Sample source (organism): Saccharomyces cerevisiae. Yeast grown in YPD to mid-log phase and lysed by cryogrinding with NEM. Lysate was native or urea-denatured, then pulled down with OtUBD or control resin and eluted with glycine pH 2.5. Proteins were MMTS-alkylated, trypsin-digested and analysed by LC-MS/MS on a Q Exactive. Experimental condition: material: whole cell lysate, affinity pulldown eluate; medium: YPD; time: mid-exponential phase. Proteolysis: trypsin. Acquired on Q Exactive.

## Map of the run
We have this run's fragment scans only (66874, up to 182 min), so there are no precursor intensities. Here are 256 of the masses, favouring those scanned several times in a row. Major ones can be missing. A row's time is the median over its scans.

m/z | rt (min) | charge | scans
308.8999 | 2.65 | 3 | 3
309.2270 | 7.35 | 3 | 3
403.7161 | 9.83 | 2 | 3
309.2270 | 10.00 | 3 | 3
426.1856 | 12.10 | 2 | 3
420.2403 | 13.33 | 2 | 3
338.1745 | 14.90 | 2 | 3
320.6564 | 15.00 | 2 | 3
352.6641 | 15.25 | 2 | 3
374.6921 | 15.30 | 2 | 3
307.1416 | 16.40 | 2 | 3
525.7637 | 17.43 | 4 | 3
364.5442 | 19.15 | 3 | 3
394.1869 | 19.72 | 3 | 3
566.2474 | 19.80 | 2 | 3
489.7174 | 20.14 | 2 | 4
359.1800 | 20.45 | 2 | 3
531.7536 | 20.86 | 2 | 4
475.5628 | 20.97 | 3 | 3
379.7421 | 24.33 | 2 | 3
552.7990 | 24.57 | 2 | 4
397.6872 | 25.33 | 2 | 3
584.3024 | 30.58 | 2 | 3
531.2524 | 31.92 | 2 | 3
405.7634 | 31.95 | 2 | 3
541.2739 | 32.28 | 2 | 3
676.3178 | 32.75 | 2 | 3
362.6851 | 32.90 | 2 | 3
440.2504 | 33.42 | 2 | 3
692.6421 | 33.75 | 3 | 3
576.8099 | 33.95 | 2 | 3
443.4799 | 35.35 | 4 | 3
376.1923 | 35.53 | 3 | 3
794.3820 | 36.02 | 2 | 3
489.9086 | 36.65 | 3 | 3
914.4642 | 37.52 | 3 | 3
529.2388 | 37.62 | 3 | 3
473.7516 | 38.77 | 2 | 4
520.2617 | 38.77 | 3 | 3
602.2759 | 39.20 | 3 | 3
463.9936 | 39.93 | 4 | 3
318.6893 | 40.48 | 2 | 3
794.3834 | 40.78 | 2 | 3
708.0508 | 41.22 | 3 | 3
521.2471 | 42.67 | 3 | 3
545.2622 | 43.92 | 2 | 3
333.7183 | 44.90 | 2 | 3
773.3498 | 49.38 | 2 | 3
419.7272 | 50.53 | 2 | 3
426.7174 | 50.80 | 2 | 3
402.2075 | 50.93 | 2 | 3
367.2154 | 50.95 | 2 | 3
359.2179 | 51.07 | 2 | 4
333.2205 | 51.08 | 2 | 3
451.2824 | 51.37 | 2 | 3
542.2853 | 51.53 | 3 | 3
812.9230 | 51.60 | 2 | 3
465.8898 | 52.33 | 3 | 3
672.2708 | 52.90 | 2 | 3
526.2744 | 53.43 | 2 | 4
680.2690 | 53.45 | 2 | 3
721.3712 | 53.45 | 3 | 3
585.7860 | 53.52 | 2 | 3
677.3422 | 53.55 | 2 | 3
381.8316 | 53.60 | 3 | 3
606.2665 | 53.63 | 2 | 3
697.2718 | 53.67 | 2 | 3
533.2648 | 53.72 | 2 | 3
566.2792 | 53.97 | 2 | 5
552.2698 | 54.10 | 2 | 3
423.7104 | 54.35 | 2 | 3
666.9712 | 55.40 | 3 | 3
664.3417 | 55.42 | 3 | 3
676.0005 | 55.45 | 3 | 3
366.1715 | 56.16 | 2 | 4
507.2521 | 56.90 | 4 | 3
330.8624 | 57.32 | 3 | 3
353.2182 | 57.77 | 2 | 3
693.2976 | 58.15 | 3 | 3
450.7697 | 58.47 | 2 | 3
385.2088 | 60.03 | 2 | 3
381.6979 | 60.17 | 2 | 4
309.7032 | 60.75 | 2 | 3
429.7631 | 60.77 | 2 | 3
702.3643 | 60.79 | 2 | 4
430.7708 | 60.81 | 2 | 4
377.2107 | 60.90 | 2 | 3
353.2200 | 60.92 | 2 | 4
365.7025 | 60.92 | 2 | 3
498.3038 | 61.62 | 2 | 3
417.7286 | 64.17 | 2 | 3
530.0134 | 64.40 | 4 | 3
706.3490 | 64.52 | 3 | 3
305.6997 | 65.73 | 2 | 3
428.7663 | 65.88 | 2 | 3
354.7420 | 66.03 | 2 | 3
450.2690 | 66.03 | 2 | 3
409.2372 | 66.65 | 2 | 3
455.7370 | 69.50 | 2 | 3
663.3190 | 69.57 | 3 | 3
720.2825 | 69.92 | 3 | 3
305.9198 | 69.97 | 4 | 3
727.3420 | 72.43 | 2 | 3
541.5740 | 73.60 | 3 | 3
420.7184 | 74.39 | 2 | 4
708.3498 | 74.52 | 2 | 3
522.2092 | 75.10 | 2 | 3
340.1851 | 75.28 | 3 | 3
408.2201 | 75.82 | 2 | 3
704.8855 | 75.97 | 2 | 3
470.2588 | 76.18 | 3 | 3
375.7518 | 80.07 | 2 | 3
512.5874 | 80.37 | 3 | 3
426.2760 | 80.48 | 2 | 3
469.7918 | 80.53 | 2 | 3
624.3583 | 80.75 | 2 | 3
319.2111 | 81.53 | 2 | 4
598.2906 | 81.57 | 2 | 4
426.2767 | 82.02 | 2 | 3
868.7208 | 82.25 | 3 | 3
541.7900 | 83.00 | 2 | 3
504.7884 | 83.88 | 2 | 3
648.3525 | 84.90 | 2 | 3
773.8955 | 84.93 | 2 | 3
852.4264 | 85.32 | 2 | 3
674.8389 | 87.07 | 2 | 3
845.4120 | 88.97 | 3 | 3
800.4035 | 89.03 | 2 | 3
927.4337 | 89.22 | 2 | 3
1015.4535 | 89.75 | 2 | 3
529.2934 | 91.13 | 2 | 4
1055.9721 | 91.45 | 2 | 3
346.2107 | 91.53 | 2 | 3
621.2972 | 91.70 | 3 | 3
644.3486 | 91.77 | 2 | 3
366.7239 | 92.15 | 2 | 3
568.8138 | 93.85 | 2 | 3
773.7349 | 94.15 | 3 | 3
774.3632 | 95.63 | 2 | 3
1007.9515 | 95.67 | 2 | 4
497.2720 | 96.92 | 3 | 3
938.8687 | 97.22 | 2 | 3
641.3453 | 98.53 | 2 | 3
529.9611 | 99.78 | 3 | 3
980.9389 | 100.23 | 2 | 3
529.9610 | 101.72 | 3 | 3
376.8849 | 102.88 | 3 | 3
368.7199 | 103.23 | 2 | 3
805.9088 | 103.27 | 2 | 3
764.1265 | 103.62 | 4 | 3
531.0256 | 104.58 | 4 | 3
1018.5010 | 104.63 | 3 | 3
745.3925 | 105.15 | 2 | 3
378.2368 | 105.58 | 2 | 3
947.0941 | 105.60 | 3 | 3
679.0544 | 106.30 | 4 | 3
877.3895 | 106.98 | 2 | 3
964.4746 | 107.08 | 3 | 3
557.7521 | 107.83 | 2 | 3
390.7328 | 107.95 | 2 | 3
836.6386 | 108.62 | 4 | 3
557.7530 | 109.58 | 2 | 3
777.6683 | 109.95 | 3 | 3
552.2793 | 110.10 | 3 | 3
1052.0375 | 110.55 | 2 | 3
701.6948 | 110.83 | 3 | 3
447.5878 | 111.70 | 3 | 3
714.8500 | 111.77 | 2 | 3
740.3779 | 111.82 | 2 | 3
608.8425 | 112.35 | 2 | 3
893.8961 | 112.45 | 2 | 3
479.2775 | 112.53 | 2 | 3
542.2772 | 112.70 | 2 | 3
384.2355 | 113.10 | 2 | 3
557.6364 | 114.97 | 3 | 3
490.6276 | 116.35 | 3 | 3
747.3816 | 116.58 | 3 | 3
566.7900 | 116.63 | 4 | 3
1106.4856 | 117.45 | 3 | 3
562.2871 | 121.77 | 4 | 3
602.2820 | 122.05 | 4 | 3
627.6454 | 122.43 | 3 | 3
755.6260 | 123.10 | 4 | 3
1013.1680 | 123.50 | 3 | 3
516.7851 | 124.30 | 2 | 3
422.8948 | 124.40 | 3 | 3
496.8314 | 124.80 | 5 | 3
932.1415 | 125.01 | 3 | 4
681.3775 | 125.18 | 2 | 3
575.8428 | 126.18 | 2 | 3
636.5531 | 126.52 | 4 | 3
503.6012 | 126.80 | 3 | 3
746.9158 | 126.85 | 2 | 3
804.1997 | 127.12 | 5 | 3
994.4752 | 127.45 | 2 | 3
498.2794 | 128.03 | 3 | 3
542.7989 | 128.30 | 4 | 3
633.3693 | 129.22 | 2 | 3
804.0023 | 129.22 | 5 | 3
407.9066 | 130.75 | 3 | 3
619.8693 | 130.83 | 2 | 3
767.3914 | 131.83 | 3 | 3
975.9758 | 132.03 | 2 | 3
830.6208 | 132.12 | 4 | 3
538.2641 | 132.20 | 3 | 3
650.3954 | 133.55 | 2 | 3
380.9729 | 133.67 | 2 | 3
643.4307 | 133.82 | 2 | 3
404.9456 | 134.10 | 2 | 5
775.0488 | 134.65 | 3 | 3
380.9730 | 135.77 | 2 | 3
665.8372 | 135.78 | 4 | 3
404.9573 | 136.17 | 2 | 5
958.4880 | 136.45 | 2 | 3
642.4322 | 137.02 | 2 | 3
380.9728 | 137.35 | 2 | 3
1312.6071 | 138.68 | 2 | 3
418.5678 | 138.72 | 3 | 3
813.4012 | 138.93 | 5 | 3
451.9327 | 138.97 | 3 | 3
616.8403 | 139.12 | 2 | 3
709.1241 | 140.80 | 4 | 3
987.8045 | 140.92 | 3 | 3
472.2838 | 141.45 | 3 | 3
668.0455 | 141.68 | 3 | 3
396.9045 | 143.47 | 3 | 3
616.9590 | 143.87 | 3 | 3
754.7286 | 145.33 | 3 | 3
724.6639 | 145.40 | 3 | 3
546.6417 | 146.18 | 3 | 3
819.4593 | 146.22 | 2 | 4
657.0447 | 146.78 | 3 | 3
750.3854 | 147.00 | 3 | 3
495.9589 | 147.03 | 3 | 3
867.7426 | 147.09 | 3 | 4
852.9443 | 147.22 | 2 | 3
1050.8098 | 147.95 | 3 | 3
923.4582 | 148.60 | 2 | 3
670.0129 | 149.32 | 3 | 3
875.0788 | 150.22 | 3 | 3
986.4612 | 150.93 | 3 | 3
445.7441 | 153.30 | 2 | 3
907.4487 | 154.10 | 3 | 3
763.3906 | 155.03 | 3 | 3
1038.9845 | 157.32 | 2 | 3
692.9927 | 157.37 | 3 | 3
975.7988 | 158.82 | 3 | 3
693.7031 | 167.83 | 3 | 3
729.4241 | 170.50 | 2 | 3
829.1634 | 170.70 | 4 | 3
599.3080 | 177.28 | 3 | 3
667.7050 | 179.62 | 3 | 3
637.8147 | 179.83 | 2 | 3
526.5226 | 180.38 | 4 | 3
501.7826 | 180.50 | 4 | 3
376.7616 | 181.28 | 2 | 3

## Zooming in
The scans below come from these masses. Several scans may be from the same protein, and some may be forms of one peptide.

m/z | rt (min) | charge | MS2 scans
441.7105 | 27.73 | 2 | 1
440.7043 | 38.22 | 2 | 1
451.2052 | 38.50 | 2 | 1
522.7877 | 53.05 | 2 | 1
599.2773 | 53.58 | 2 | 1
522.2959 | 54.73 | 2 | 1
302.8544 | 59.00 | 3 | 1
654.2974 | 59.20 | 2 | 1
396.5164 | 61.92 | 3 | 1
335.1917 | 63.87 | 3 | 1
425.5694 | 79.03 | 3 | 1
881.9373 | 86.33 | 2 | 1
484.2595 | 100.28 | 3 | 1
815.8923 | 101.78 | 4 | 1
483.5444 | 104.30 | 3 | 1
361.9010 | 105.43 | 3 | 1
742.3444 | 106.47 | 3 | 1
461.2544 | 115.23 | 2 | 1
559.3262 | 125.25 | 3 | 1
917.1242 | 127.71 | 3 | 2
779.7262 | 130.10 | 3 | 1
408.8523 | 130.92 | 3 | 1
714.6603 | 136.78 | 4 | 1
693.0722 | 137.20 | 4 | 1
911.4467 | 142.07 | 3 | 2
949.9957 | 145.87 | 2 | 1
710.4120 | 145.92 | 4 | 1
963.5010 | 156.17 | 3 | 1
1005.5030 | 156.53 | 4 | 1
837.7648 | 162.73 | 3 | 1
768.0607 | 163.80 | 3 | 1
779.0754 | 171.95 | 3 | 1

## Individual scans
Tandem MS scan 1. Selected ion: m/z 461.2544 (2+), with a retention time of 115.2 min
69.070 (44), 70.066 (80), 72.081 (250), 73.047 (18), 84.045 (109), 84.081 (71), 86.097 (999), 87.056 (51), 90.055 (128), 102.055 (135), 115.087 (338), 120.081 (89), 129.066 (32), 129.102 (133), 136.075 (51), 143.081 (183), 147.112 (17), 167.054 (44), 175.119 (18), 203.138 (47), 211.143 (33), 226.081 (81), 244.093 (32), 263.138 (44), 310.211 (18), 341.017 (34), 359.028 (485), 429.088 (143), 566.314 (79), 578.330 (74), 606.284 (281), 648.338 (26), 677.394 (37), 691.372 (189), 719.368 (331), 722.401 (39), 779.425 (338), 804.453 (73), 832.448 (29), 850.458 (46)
Candidates: unidentified

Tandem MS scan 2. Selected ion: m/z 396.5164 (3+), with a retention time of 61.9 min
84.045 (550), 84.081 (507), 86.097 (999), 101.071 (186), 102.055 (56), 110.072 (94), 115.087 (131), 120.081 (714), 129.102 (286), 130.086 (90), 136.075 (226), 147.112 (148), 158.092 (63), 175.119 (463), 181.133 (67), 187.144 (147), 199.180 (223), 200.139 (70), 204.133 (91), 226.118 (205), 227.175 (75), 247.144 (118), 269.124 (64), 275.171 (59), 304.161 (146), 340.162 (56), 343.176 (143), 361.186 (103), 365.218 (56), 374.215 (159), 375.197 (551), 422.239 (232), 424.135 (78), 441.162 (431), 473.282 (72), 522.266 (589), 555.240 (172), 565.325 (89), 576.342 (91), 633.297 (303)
Candidates:
- KC[Methylthio]YPQFAER	99%
From: Ubiquitin carboxyl-terminal hydrolase 6 (UBP6, P43593)
Peak identities:
ion	m/z
immonium E-H2O	84.045
immonium K-NH3	84.081
immonium Q	101.071
immonium E	102.055
immonium F	120.081
immonium Y	136.075
y1-NH3	158.092
y1	175.119
int PQ	226.118
y2	304.161
y3	375.197
b3-NH3	424.135
b3	441.162
y4	522.266
y5-NH3	633.297

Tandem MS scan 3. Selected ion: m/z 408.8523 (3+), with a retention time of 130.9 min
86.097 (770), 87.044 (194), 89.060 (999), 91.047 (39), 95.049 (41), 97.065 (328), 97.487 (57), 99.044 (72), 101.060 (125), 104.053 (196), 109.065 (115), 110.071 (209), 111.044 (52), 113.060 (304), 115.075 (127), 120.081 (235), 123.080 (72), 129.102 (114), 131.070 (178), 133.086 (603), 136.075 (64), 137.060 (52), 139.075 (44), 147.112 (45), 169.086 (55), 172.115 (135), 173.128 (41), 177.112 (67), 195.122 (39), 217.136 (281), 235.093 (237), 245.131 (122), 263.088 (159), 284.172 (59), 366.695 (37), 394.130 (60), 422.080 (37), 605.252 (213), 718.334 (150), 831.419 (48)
Candidates:
- MIC[Methylthio]LIC[Methylthio]ATHK	99%
From: E3 ubiquitin-protein ligase HEL2 (HEL2, Q05580)
Peak identities:
ion	m/z
immonium L/I	86.097
immonium M	104.053
immonium H	110.071
y1-H2O	129.102
y1	147.112
a2	217.136
b2	245.131
y2	284.172
b3	394.130
y5	605.252
y6	718.334
y7	831.419

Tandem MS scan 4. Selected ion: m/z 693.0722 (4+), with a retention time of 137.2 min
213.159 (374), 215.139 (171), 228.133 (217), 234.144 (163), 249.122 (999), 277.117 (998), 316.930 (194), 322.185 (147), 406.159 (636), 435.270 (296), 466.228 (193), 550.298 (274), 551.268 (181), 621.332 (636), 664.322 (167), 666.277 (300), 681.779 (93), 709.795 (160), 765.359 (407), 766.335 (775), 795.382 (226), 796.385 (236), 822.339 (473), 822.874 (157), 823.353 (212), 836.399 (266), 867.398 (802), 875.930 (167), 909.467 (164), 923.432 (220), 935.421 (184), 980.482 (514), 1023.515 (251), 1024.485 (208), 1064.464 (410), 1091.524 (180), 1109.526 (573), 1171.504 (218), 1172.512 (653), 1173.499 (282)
Candidates:
- IGYFTQHHVDSMDLTTSAVDWMSK	90%
From: Protein GCN20 (GCN20, P43535)
Peak identities:
ion	m/z
y2	234.144
y4	551.268
y6	765.359
b13²⁺	766.335
b14²⁺	822.874
y7	836.399
y8	923.432
y9	1024.485

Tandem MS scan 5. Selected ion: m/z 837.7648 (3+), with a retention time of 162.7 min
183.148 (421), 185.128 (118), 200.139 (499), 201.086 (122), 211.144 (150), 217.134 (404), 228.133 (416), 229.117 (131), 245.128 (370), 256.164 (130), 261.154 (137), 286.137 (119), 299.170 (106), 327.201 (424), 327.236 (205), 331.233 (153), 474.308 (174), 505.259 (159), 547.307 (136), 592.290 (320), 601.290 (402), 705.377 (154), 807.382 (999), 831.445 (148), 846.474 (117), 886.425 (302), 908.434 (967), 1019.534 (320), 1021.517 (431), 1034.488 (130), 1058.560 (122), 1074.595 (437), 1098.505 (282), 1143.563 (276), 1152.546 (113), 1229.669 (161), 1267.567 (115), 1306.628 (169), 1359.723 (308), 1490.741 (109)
Candidates:
- KVVFPFQLDVADMLTPEYAAEK	90%
From: Ubiquitin carboxyl-terminal hydrolase 6 (UBP6, P43593)
Peak identities:
ion	m/z
b2-NH3	211.144
int DVA	286.137
b3	327.236
b4	474.308
int PFQLD	601.290
y7	807.382
b7	846.474
y8	908.434
y9	1021.517
b9	1074.595
y10	1152.546
y11	1267.567
b12	1359.723
b13	1490.741

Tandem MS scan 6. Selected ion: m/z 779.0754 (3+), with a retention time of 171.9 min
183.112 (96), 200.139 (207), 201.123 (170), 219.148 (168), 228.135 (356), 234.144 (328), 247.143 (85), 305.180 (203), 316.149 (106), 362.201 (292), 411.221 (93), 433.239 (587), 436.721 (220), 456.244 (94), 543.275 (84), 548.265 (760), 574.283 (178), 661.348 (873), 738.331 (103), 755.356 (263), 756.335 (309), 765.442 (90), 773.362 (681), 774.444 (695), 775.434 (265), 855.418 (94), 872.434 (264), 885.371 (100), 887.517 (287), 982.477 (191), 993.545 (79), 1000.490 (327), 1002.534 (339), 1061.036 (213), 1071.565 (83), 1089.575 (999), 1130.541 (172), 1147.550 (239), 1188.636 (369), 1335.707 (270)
Candidates:
- QVDLSTEVQFVSDLLIDAGASK	99%
From: Protein GCN20 (GCN20, P43535)
Peak identities:
ion	m/z
int LS-H2O	183.112
a2	200.139
int LS	201.123
int FV-CO	219.148
b2	228.135
y2	234.144
int FV	247.143
y3	305.180
int DLS	316.149
y4	362.201
y5	433.239
b4	456.244
b5	543.275
y6	548.265
y7	661.348
b7-H2O	755.356
b7-NH3	756.335
b7	773.362
b8	872.434
y9	887.517
b9-H2O	982.477
b9	1000.490
y10	1002.534
y11-H2O	1071.565
y11	1089.575
b10-NH3	1130.541
b10	1147.550
y12	1188.636
y13	1335.707

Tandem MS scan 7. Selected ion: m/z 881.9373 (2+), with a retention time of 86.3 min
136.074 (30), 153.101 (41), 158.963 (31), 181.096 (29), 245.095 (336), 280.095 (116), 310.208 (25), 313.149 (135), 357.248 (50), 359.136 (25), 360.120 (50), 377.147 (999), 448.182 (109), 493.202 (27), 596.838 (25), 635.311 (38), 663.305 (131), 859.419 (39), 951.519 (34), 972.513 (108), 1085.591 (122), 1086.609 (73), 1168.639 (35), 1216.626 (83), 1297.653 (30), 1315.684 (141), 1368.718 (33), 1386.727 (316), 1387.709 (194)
Candidates:
- VAPEEHPVLLTEAPM[Oxidation]N	90%
From: Actin (ACT1, P60010)
Peak identities:
ion	m/z
b2-H2O	153.101
int PM[Oxidation]	245.095
y2	280.095
y3-CH4SO	313.149
y3-H2O	359.136
y3-NH3	360.120
y3	377.147
y4	448.182
int PEEH	493.202
a6	635.311
b6	663.305
b8	859.419
b9	972.513
b10	1085.591
b11-H2O	1168.639
b12	1315.684
b13-H2O	1368.718
b13	1386.727

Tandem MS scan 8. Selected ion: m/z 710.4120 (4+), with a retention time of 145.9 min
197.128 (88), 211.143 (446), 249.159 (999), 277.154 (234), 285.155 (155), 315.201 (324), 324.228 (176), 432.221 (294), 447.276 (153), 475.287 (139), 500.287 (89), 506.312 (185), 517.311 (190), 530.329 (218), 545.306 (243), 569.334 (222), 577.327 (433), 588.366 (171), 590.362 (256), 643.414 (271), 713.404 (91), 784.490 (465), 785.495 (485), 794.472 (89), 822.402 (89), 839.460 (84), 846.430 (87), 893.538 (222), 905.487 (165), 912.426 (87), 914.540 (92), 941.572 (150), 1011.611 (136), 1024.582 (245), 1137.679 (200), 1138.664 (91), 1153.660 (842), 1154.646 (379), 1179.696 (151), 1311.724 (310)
Candidates:
- IYPLIKPGSTVMLLGTPDANLISKPAK via the M+1 peak	90%
From: Ubiquitin carboxyl-terminal hydrolase 6 (UBP6, P43593)
Peak identities:
ion	m/z
int PL	211.143
a2	249.159
b2	277.154
y3	315.201
int PLI	324.228
y5	530.329
y11²⁺	577.327
y6	643.414
y9	941.572
y11	1153.660
b22²⁺	1154.646
y13	1311.724

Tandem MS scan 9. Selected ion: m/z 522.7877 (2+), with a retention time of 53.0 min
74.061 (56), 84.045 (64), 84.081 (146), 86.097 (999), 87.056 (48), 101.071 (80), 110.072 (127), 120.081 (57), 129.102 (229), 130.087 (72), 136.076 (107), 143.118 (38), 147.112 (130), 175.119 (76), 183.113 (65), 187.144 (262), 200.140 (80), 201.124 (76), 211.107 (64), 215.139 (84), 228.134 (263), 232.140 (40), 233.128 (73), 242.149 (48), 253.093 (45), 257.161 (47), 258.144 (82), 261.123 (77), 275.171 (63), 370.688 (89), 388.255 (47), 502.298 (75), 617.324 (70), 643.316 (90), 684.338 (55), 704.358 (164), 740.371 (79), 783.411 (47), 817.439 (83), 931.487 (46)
Candidates:
- INISN[Deamidated]NLQK	90%
- INISNN[Deamidated]LQK	5%
The doubt is over which residue is modified.
From: 26S proteasome regulatory subunit RPN8 (RPN8, Q08723)
Peak identities, assuming the first:
ion	m/z
immonium Q-NH3	84.045
immonium K-NH3	84.081
immonium L/I	86.097
immonium N	87.056
immonium Q	101.071
y1-H2O	129.102
y1-NH3	130.087
y1	147.112
int IS-H2O	183.113
a2	200.140
int IS	201.124
b2-NH3	211.107
b2	228.134
int LQ	242.149
y2-H2O	257.161
y2-NH3	258.144
y2	275.171
y3	388.255
y4	502.298
y5	617.324
y6	704.358
y7	817.439
y8	931.487

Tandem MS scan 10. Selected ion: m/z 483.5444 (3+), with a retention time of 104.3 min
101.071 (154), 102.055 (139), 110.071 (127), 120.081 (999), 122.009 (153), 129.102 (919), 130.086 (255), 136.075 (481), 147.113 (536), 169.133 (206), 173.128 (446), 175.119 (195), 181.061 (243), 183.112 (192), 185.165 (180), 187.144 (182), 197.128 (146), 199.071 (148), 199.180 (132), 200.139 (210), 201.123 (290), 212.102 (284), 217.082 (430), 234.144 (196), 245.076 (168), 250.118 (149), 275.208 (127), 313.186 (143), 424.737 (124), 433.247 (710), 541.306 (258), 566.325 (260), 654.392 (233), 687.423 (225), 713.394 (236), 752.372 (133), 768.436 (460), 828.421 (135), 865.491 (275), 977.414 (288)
Candidates:
- DEQVC[Methylthio]DFGSFKK	99%
From: E3 ubiquitin-protein ligase HEL2 (HEL2, Q05580)
Peak identities:
ion	m/z
immonium Q	101.071
immonium E	102.055
immonium F	120.081
y1-H2O	129.102
y1-NH3	130.086
y1	147.113
a2	217.082
b2	245.076
y2	275.208
y5	566.325
y6	713.394
y7	828.421
y8	977.414

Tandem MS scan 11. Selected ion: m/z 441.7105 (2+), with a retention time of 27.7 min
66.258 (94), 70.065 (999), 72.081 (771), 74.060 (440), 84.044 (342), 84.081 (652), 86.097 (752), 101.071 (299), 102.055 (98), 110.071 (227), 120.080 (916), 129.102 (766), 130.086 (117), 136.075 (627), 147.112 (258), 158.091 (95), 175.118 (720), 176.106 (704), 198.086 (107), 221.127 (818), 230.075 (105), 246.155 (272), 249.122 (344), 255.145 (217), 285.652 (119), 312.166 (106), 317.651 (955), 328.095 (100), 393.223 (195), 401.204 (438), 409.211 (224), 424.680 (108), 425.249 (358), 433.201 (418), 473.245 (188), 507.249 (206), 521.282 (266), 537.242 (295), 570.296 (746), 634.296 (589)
Candidates:
- FTPSM[Oxidation]QR	98%
From: C-1-tetrahydrofolate synthase, cytoplasmic (ADE3, P07245) (or a close relative)
Peak identities:
ion	m/z
immonium P	70.065
immonium T	74.060
immonium Q-NH3	84.044
immonium Q	101.071
immonium F	120.080
y1-NH3	158.091
y1	175.118
a2	221.127
b2	249.122
y5-CH4SO²⁺	285.652
y5²⁺	317.651
b4	433.201
y4-CH4SO	473.245
y4	537.242
y5-CH4SO	570.296
y5	634.296

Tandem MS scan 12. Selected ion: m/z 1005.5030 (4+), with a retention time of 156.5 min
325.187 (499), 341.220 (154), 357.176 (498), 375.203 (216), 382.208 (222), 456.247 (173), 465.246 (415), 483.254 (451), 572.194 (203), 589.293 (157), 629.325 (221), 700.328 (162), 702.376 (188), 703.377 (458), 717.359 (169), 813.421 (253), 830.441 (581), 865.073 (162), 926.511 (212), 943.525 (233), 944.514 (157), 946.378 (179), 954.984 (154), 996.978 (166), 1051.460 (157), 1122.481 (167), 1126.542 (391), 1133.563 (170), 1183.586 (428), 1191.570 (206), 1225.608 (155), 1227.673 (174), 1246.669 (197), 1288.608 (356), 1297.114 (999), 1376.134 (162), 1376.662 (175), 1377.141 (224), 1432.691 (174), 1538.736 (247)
Candidates:
- LQDVFNLLPNLGTPDDDEIDVENHDRINISNNLQK via the M+1 peak	80%
- LQDVFNLLPN[Deamidated]LGTPDDDEIDVENHDRINISNNLQK	10%
Either deamidation, or the instrument picked a heavier isotope.
From: 26S proteasome regulatory subunit RPN8 (RPN8, Q08723)
Peak identities, assuming the first:
ion	m/z
int LPN	325.187
int NLL	341.220
b3	357.176
int FNL	375.203
int PNLG	382.208
b4	456.247
int PNLGT	483.254
b6-NH3	700.328
y6	703.377
b6	717.359
b7-NH3	813.421
b7	830.441
y22³⁺	865.073
b8-NH3	926.511
b8	943.525
y16²⁺	954.984
y19²⁺	1133.563
y22-NH3²⁺	1288.608
y22²⁺	1297.114
y24²⁺	1376.134
y25²⁺	1432.691

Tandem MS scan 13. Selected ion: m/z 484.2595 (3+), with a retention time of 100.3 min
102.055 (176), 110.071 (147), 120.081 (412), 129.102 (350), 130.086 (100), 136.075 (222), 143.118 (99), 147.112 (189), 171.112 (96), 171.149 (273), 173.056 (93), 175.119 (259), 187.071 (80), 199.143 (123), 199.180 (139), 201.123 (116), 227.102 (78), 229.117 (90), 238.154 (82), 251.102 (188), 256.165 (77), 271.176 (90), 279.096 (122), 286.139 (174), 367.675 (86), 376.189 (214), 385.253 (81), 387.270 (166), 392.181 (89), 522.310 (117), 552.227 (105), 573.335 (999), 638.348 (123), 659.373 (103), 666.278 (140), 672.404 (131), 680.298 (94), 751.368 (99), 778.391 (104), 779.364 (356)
Candidates:
- DYILQSADAAGVVK via the M+1 peak	75%
From: Protein GCN20 (GCN20, P43535), if the peptide is right
Peak identities:
ion	m/z
y1-H2O	129.102
y1-NH3	130.086
immonium Y	136.075
y1	147.112
a2	251.102
b2	279.096
b3	392.181
y7	659.373

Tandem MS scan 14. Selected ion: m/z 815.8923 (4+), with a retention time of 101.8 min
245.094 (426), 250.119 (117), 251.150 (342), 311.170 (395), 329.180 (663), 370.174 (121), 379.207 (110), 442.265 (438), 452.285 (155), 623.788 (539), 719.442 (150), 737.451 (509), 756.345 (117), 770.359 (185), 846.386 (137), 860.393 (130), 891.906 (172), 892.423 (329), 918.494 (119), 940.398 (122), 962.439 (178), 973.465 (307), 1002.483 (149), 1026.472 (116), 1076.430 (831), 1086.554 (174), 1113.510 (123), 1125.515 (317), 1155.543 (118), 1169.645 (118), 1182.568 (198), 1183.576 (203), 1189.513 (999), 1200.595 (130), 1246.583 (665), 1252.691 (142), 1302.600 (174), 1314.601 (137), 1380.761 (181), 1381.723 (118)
Candidates:
- VNDLRDM[Oxidation]ILNYNPSQGVSNSGAQDEEIHK via the M+1 peak	85%
From: Ubiquitin carboxyl-terminal hydrolase 6 (UBP6, P43593)
Peak identities:
ion	m/z
y6	770.359
b7	860.393
y17²⁺	891.906
b8	973.465
y9	1026.472
b9	1086.554
y10	1113.510
b10-H2O	1182.568
b10-NH3	1183.576
b10	1200.595
y12	1314.601

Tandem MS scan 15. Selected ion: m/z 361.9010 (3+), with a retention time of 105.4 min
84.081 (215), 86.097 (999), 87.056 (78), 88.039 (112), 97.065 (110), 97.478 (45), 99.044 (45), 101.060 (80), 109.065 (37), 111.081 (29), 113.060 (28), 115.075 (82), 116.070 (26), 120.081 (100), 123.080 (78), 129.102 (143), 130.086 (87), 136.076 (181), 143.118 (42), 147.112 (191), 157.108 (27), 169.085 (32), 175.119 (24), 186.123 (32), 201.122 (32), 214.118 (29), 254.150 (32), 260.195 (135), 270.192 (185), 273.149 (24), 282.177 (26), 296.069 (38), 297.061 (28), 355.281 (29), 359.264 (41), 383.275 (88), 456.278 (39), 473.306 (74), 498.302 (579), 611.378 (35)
Candidates:
- RLLDINVLK	99%
From: Protein GCN20 (GCN20, P43535)
Peak identities:
ion	m/z
immonium K-NH3	84.081
immonium L/I	86.097
immonium N	87.056
immonium D	88.039
y1-H2O	129.102
y1-NH3	130.086
y1	147.112
int NV-CO	186.123
int NV	214.118
y2	260.195
b2	270.192
a3	355.281
y3	359.264
b3	383.275
y4-NH3	456.278
y4	473.306
b4	498.302

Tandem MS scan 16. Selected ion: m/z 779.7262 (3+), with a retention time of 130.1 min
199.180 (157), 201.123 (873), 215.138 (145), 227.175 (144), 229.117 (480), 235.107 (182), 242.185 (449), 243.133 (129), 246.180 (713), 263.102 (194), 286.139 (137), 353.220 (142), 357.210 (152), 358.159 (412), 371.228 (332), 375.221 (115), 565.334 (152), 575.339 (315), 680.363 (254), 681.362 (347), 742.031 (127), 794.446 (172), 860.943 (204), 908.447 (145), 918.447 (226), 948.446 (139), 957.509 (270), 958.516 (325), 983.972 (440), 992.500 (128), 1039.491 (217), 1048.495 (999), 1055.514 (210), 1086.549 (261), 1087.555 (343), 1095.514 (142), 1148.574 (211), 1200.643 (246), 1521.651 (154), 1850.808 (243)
Candidates:
- LKEMDVLRQEFEEDSLEVK	99%
From: Protein GCN20 (GCN20, P43535)
Peak identities:
ion	m/z
int SL	201.123
int LE-CO	215.138
int EV	229.117
b2	242.185
int LE	243.133
y2	246.180
b3-H2O	353.220
y3-H2O	357.210
b3	371.228
y3	375.221
y5	575.339
y18³⁺	742.031
y14²⁺	860.943
y15²⁺	918.447
y8	948.446
y16²⁺	983.972
y17-H2O²⁺	1039.491
y17²⁺	1048.495
y9	1095.514

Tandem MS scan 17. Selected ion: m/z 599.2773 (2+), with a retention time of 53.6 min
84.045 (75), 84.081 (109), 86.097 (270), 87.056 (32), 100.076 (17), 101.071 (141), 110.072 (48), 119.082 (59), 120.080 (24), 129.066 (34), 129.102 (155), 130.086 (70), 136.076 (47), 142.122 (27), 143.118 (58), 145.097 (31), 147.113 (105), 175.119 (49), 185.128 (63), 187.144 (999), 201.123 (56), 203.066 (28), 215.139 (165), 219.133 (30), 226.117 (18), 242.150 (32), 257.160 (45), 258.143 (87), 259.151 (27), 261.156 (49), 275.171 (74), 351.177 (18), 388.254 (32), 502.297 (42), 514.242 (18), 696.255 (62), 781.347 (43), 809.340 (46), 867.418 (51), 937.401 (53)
Candidates:
- RC[Methylthio]FENLQNK	99%
From: Ubiquitin carboxyl-terminal hydrolase 6 (UBP6, P43593)
Peak identities:
ion	m/z
immonium E-H2O	84.045
immonium K-NH3	84.081
immonium L/I	86.097
immonium N	87.056
immonium Q	101.071
immonium F	120.080
y1-H2O	129.102
y1-NH3	130.086
y1	147.113
y2	261.156
y4	502.297
b5	696.255
a6	781.347
b6	809.340
b7	937.401

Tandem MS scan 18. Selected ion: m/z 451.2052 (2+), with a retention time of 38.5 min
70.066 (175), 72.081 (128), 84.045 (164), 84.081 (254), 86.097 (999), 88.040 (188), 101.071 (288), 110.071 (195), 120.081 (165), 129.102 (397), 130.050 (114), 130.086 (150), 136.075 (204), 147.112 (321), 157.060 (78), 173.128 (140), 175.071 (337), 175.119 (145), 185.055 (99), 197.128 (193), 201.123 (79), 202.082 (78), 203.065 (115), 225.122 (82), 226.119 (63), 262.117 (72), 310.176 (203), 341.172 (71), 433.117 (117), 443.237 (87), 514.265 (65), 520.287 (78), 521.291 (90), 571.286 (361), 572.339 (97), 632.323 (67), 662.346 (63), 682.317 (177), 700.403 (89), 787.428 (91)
Candidates:
- DSQGGFYK	99%
From: Ubiquitin carboxyl-terminal hydrolase 6 (UBP6, P43593)
Peak identities:
ion	m/z
immonium Q-NH3	84.045
immonium K-NH3	84.081
a1	88.040
immonium Q	101.071
immonium F	120.081
y1-H2O	129.102
y1-NH3	130.086
immonium Y	136.075
y1	147.112
a2	175.071
b2-H2O	185.055
b2	203.065
int GGF	262.117
y2	310.176
y4	514.265
y5	571.286
y6-NH3	682.317

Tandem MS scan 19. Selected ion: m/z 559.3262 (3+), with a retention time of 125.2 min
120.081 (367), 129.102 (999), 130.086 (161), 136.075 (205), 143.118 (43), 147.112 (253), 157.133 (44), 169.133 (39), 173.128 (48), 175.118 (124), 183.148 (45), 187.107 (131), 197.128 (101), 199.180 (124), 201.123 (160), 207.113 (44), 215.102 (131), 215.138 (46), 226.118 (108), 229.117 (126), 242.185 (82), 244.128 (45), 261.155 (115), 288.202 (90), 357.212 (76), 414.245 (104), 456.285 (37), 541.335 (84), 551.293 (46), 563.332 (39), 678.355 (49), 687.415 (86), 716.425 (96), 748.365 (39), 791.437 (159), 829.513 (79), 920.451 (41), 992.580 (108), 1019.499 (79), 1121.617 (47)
Candidates:
- LKDVVEYLDKVINK	99%
From: 26S proteasome regulatory subunit RPN8 (RPN8, Q08723)
Peak identities:
ion	m/z
y1-H2O	129.102
y1-NH3	130.086
immonium Y	136.075
y1	147.112
b2	242.185
y2-NH3	244.128
y2	261.155
b3	357.212
b4	456.285
y6	716.425
y7	829.513
y8	992.580
y9	1121.617

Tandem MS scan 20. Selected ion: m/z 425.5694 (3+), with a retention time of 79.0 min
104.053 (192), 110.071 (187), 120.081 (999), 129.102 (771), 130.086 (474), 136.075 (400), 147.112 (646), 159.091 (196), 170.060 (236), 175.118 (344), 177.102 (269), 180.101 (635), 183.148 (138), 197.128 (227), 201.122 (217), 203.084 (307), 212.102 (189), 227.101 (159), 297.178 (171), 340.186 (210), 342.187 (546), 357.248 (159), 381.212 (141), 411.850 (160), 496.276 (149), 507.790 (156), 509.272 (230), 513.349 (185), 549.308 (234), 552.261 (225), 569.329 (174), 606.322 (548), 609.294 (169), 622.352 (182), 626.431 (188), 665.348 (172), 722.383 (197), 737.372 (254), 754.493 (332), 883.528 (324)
Candidates:
- IM[Oxidation]MEQLRPLK	80%
- IMM[Oxidation]EQLRPLK	20%
The doubt is over which residue is modified.
From: Protein GCN20 (GCN20, P43535)
Peak identities, assuming the first:
ion	m/z
immonium M	104.053
y1-H2O	129.102
y1-NH3	130.086
y1	147.112
b2-CH4SO	197.128
y3	357.248
y8²⁺	507.790
y4	513.349
y5	626.431
y6	754.493
y7	883.528

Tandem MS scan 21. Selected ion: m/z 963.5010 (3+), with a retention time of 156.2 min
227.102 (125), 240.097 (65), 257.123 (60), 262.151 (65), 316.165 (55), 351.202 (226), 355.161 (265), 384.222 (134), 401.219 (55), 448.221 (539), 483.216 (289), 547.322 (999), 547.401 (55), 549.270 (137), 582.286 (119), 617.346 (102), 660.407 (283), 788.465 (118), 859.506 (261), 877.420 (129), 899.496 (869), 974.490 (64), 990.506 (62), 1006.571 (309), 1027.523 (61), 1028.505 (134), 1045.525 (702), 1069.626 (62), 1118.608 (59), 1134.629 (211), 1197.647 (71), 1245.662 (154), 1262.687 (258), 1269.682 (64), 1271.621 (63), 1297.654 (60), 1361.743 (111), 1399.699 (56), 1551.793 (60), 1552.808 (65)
Candidates:
- KNNFIEDLAPEQQVQQFAQLPVGFK	99%
From: Ubiquitin carboxyl-terminal hydrolase 6 (UBP6, P43593)
Peak identities:
ion	m/z
int PE	227.102
int QQ	257.123
y3	351.202
int PEQ	355.161
int PVGF	401.219
int PEQQ	483.216
y5	547.322
int PEQQV	582.286
b5	617.346
y6	660.407
y7	788.465
y8	859.506
b8	974.490
y9	1006.571
b9-H2O	1027.523
b9-NH3	1028.505
b9	1045.525
y10	1134.629
y11-NH3	1245.662
y11	1262.687
b11	1271.621
y12	1361.743
b12	1399.699

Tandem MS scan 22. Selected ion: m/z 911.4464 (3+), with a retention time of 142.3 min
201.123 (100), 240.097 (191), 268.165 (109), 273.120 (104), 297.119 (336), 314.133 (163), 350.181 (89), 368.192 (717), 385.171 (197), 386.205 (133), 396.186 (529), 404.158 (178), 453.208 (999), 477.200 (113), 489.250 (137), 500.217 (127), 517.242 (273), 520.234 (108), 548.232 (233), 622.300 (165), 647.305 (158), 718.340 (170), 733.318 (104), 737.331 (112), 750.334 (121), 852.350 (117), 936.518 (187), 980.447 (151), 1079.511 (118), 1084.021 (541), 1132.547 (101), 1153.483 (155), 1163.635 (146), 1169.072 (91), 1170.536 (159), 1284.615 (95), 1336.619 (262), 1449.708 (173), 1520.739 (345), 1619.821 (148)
Candidates:
- [Gln->pyro-Glu]-QQGVGLPTDAYVAIEQVKDDGTSTEK	99%
From: 26S proteasome regulatory subunit RPN8 (RPN8, Q08723)
Peak identities:
ion	m/z
b2	240.097
int GLP	268.165
b3	297.119
int PTD	314.133
a4	368.192
int PTDA	385.171
b4	396.186
b5	453.208
int PTDAY	548.232
y6	622.300
int PTDAYV	647.305
y7	737.331
y8	852.350
y9	980.447
y10	1079.511
y20²⁺	1084.021
y22²⁺	1169.072
b25-H2O²⁺	1284.615
y12	1336.619
y13	1449.708
y14	1520.739
y15	1619.821

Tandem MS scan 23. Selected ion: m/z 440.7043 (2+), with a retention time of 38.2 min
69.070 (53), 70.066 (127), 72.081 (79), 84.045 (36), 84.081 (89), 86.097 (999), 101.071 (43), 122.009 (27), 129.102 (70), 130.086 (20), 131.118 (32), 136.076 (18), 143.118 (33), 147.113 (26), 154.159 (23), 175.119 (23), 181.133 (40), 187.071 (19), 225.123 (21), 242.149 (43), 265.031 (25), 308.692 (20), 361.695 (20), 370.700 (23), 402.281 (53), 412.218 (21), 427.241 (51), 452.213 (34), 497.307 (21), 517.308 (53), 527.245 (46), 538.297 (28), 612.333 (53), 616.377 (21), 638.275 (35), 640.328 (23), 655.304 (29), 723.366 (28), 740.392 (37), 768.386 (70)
Candidates:
- C[Methylthio]DVDVRK	90%
From: Actin (ACT1, P60010)
Peak identities:
ion	m/z
immonium V	72.081
immonium K-NH3	84.081
a1	122.009
y1-H2O	129.102
y1-NH3	130.086
y1	147.113
b2	265.031
y5²⁺	308.692
y3	402.281
y4	517.308
y5	616.377

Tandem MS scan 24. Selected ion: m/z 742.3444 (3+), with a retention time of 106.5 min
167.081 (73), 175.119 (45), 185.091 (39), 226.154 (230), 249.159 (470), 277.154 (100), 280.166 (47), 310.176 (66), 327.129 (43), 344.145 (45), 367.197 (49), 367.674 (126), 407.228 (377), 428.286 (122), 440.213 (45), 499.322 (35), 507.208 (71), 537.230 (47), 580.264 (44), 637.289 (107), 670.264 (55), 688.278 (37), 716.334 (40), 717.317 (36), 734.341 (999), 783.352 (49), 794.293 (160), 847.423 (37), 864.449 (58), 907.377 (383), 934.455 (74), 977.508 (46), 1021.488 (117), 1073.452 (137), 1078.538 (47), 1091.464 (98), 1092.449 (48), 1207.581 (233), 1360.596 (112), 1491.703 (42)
Candidates:
- ERDDYDLPSISSLPGSSSGSR	90%
From: E3 ubiquitin-protein ligase HEL2 (HEL2, Q05580)
Peak identities:
ion	m/z
int PS-H2O	167.081
y1	175.119
int PS	185.091
y8²⁺	367.674
int DYDL	507.208
b9-H2O²⁺	537.230
y6	580.264
y7	637.289
y8-H2O	716.334
y8-NH3	717.317
y8	734.341
b6	794.293
y9	847.423
b7	907.377
y10	934.455
y11	1021.488
b9-H2O	1073.452
b9	1091.464
b12-H2O	1360.596
b13	1491.703

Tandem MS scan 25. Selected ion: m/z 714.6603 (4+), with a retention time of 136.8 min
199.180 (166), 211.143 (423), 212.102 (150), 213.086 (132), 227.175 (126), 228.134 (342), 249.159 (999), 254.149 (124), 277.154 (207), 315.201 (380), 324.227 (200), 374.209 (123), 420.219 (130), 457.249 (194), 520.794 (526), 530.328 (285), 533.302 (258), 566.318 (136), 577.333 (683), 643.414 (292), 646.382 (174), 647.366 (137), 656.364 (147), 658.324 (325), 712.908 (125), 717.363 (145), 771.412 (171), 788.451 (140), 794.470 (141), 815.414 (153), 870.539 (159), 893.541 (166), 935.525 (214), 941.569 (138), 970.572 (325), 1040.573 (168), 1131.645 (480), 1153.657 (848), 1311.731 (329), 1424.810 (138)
Candidates:
- IYPLIKPGSTVM[Oxidation]LLGTPDANLISKPAK via the M+2 peak	85%
From: Ubiquitin carboxyl-terminal hydrolase 6 (UBP6, P43593)
Peak identities:
ion	m/z
int LI-CO	199.180
int PL	211.143
int PD	213.086
int LI	227.175
int NL	228.134
a2	249.159
b2	277.154
y3	315.201
int PLI	324.227
b3	374.209
y5	530.328
y11²⁺	577.333
y6	643.414
y13-H2O²⁺	647.366
y13²⁺	656.364
y14²⁺	712.908
y8	870.539
y9	941.569
b20-H2O²⁺	1040.573
y11	1153.657
y13	1311.731
y14	1424.810

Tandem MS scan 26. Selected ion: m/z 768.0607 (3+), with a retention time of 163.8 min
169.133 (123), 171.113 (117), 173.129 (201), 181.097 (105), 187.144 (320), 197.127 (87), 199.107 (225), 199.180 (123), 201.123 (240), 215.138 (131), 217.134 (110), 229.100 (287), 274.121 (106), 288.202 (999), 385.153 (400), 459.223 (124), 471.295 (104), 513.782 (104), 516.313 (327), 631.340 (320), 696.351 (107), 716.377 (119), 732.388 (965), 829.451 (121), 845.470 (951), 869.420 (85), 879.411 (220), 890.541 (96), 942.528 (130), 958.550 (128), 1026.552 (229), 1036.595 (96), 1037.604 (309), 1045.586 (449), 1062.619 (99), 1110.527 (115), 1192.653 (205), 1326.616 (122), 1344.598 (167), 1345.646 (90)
Candidates:
- LSM[Oxidation]ESPHVNVFSILTDLDIR	90%
From: Styryl dye vacuolar localization protein 3 (SVL3, Q03088)
Peak identities:
ion	m/z
a2	173.129
int LT-CO	187.144
int LT-H2O	197.127
b2	201.123
int LT	215.138
y2	288.202
y4	516.313
y5	631.340
y6	732.388
y7	845.470
y8	958.550
y9	1045.586
b10	1110.527
y10	1192.653
b12-H2O	1326.616

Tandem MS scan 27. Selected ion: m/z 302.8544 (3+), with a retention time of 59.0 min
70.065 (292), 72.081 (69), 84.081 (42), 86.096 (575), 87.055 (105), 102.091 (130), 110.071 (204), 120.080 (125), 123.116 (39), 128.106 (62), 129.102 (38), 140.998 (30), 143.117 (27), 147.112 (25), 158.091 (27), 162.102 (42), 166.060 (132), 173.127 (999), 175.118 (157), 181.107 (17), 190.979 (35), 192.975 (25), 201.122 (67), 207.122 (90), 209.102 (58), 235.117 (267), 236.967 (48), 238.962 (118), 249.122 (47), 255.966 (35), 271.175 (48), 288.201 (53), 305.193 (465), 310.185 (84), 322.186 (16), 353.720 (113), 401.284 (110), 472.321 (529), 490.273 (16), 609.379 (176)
Candidates:
- SLPHAILR	99%
From: Actin (ACT1, P60010)
Peak identities:
ion	m/z
immonium P	70.065
immonium L/I	86.096
immonium H	110.071
y1-NH3	158.091
a2	173.127
y1	175.118
int HA-CO	181.107
b2	201.122
int PH-CO	207.122
int HA	209.102
int PH	235.117
y2-NH3	271.175
y2	288.201
y5²⁺	305.193
int HAI	322.186
y6²⁺	353.720
y3	401.284
y4	472.321
y5	609.379

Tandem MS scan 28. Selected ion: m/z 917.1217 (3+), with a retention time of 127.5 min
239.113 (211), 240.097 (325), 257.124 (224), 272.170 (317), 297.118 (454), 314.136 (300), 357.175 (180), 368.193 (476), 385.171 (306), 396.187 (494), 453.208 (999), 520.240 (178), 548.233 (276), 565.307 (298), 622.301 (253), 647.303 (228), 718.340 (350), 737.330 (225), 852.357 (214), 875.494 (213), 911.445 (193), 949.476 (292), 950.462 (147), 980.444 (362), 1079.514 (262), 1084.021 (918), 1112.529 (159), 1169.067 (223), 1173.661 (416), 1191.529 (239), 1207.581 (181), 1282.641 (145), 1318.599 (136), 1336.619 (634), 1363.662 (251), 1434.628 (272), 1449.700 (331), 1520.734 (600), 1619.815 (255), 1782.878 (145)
Compared with scan 22, this peptide measures about 17.03 Da heavier. The peaks in common include scan 22's y9, y10, y12, y13, y14, y15, y20²⁺ and y22²⁺. Moved by the same mass: scan 22's b2 to 257.124.
Candidates:
- QQGVGLPTDAYVAIEQVKDDGTSTEK	99%
From: 26S proteasome regulatory subunit RPN8 (RPN8, Q08723)
Peak identities:
ion	m/z
b2-H2O	239.113
b2-NH3	240.097
b2	257.124
b3-NH3	297.118
int PTD	314.136
int EQV	357.175
int PTDA	385.171
b4-NH3	396.187
b5-NH3	453.208
int PTDAY	548.233
b6-H2O	565.307
y6	622.301
int PTDAYV	647.303
y7	737.330
y8	852.357
precursor-NH3³⁺	911.445
b10-H2O	949.476
b10-NH3	950.462
y9	980.444
y10	1079.514
y20²⁺	1084.021
b11-H2O	1112.529
y22²⁺	1169.067
y11	1207.581
b13-H2O	1282.641
y12-H2O	1318.599
y12	1336.619
y13	1449.700
y14	1520.734
y15	1619.815
y16	1782.878

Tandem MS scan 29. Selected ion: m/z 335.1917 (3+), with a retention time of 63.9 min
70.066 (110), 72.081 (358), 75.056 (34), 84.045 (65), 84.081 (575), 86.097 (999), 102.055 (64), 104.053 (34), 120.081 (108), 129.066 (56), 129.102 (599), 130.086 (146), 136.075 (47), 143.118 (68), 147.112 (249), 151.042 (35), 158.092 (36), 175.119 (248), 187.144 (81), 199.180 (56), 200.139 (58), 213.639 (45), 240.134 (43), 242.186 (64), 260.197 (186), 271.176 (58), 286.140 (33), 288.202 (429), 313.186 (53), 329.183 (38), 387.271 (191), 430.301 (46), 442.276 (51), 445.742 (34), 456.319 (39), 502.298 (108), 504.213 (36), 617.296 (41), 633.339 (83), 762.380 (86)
Candidates:
- LKEMDVLR	99%
From: Protein GCN20 (GCN20, P43535)
Peak identities:
ion	m/z
immonium V	72.081
immonium E-H2O	84.045
immonium K-NH3	84.081
immonium L/I	86.097
immonium E	102.055
immonium M	104.053
y1-NH3	158.092
y1	175.119
b2	242.186
y2-NH3	271.176
y2	288.202
y3	387.271
y7²⁺	445.742
y4	502.298
int KEMD	504.213
b5	617.296
y5	633.339
y6	762.380

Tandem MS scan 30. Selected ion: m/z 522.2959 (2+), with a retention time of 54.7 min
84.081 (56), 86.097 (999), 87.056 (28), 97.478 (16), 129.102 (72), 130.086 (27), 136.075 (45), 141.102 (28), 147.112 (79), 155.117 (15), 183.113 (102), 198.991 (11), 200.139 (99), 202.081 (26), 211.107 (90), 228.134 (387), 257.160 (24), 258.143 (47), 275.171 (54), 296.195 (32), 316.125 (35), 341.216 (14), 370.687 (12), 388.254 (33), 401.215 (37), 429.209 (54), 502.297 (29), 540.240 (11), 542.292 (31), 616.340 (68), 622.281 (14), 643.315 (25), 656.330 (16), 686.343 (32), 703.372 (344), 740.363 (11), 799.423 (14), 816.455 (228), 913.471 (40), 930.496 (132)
Relative to scan 9, the neutral mass is about 0.98 Da lighter. The peaks in common include scan 9's b2, y1, y2, y3 and y4. Moved by the same mass: that scan's y5 to 616.340, y6 to 703.372, y7 to 816.455, y8 to 930.496.
Candidates:
- INISNNLQK	99%
From: 26S proteasome regulatory subunit RPN8 (RPN8, Q08723)
Peak identities:
ion	m/z
immonium K-NH3	84.081
immonium L/I	86.097
immonium N	87.056
y1-H2O	129.102
y1-NH3	130.086
y1	147.112
a2	200.139
int SN	202.081
b2-NH3	211.107
b2	228.134
y2-H2O	257.160
y2-NH3	258.143
y2	275.171
int SNN	316.125
b3	341.216
y3	388.254
int NISN	429.209
y4	502.297
b5	542.292
y5	616.340
b6	656.330
y6-NH3	686.343
y6	703.372
y7-NH3	799.423
y7	816.455
y8-NH3	913.471
y8	930.496

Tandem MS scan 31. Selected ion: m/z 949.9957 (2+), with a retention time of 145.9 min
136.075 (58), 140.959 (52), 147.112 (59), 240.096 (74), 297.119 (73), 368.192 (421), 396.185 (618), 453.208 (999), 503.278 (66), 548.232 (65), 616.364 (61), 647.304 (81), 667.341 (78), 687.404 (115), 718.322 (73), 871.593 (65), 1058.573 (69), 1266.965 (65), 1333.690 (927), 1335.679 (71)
Against scan 22, this peptide measures about 833.34 Da lighter. Shared peaks include scan 22's b2, b3, b4 and b5. Shifted by that mass, divided by the ion's charge: scan 22's y9 to 147.112 (y1 here), y12 to 503.278 (y4 here), y13 to 616.364 (y5 here), y14 to 687.404 (y6 here), y20²⁺ to 667.341 (y12²⁺ here).
Candidates:
- [Gln->pyro-Glu]-QQGVGLPTDAYVAIEQVK	99%
From: 26S proteasome regulatory subunit RPN8 (RPN8, Q08723)
Peak identities:
ion	m/z
immonium Y	136.075
y1	147.112
b2	240.096
b3	297.119
a4	368.192
b4	396.185
b5	453.208
y4	503.278
int PTDAY	548.232
y5	616.364
int PTDAYV	647.304
y12²⁺	667.341
y6	687.404
y12	1333.690

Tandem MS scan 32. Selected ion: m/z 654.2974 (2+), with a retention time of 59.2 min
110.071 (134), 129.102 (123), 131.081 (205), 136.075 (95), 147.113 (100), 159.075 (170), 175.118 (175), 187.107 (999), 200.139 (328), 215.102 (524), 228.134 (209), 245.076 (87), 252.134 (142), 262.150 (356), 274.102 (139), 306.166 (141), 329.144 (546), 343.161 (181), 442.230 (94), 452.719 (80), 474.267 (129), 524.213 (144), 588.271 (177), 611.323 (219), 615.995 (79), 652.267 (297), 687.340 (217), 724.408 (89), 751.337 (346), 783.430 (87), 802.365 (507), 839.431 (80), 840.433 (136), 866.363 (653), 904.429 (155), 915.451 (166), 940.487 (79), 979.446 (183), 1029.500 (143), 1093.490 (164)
Candidates:
- DVNLDVQM[Oxidation]DSR	99%
From: Protein GCN20 (GCN20, P43535)
Peak identities:
ion	m/z
y1	175.118
a2	187.107
int NL-CO	200.139
b2	215.102
int NL	228.134
y2	262.150
b3	329.144
int NLD	343.161
b4	442.230
y4	524.213
y10-NH3²⁺	588.271
y5	652.267
y6-CH4SO	687.340
y6	751.337
y7-CH4SO	802.365
y7	866.363
y8-CH4SO	915.451
y8	979.446
y9	1093.490

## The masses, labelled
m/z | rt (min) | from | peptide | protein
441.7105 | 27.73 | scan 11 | FTPSM[Oxidation]QR | ADE3 (or a close relative)
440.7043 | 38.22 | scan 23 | C[Methylthio]DVDVRK | ACT1
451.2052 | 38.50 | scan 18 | DSQGGFYK | UBP6
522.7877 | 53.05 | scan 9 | INISN[Deamidated]NLQK (site uncertain) | RPN8
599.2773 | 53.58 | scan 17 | RC[Methylthio]FENLQNK | UBP6
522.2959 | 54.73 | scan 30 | INISNNLQK | RPN8
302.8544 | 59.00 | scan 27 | SLPHAILR | ACT1
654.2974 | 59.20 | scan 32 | DVNLDVQM[Oxidation]DSR | GCN20
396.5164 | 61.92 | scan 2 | KC[Methylthio]YPQFAER | UBP6
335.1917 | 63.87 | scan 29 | LKEMDVLR | GCN20
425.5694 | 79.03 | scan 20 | IM[Oxidation]MEQLRPLK (site uncertain) | GCN20
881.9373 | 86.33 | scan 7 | VAPEEHPVLLTEAPM[Oxidation]N | ACT1
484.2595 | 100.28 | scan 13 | DYILQSADAAGVVK via the M+1 peak (uncertain) | GCN20, if the peptide is right
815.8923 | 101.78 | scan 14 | VNDLRDM[Oxidation]ILNYNPSQGVSNSGAQDEEIHK via the M+1 peak | UBP6
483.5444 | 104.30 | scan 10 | DEQVC[Methylthio]DFGSFKK | HEL2
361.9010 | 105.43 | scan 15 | RLLDINVLK | GCN20
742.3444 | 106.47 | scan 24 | ERDDYDLPSISSLPGSSSGSR | HEL2
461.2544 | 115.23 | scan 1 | unassigned | -
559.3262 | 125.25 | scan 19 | LKDVVEYLDKVINK | RPN8
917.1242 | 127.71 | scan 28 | QQGVGLPTDAYVAIEQVKDDGTSTEK | RPN8
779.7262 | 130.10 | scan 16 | LKEMDVLRQEFEEDSLEVK | GCN20
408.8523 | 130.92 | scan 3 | MIC[Methylthio]LIC[Methylthio]ATHK | HEL2
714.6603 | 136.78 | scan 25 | IYPLIKPGSTVM[Oxidation]LLGTPDANLISKPAK via the M+2 peak | UBP6
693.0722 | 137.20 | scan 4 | IGYFTQHHVDSMDLTTSAVDWMSK | GCN20
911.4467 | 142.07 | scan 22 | [Gln->pyro-Glu]-QQGVGLPTDAYVAIEQVKDDGTSTEK | RPN8
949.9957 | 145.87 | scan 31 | [Gln->pyro-Glu]-QQGVGLPTDAYVAIEQVK | RPN8
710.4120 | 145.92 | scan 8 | IYPLIKPGSTVMLLGTPDANLISKPAK via the M+1 peak | UBP6
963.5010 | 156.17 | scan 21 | KNNFIEDLAPEQQVQQFAQLPVGFK | UBP6
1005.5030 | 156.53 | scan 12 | LQDVFNLLPNLGTPDDDEIDVENHDRINISNNLQK via the M+1 peak (uncertain) | RPN8
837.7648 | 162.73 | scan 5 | KVVFPFQLDVADMLTPEYAAEK | UBP6
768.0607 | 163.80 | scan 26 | LSM[Oxidation]ESPHVNVFSILTDLDIR | SVL3
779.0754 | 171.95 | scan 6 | QVDLSTEVQFVSDLLIDAGASK | GCN20

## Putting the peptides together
- Scans 2, 5, 8, 14, 17, 18, 21 and 25: 7 peptides of Ubiquitin carboxyl-terminal hydrolase 6 (UBP6, P43593). These scans cover residues 61-112, 130-158, 166-174, 190-206 and 332-353 of its 499 residues.
- Scans 3, 10 and 24: 3 peptides of E3 ubiquitin-protein ligase HEL2 (HEL2, Q05580). These scans cover residues 159-170, 182-191 and 335-355 of its 639 residues.
- Scans 4, 6, 15, 16, 20, 29 and 32: 7 peptides of Protein GCN20 (GCN20, P43535). These scans cover residues 42-63, 97-105, 297-315, 550-560, 577-586 and 597-620 of its 752 residues. Scan 13 may belong here too.
- Scans 7, 23 and 27: 3 peptides of Actin (ACT1, P60010). These scans cover residues 96-111, 170-177 and 285-291 of its 375 residues.
- Scans 9, 12, 19, 22, 28, 30 and 31: 5 peptides of 26S proteasome regulatory subunit RPN8 (RPN8, Q08723). These scans cover residues 127-152, 204-217 and 229-263 of its 338 residues.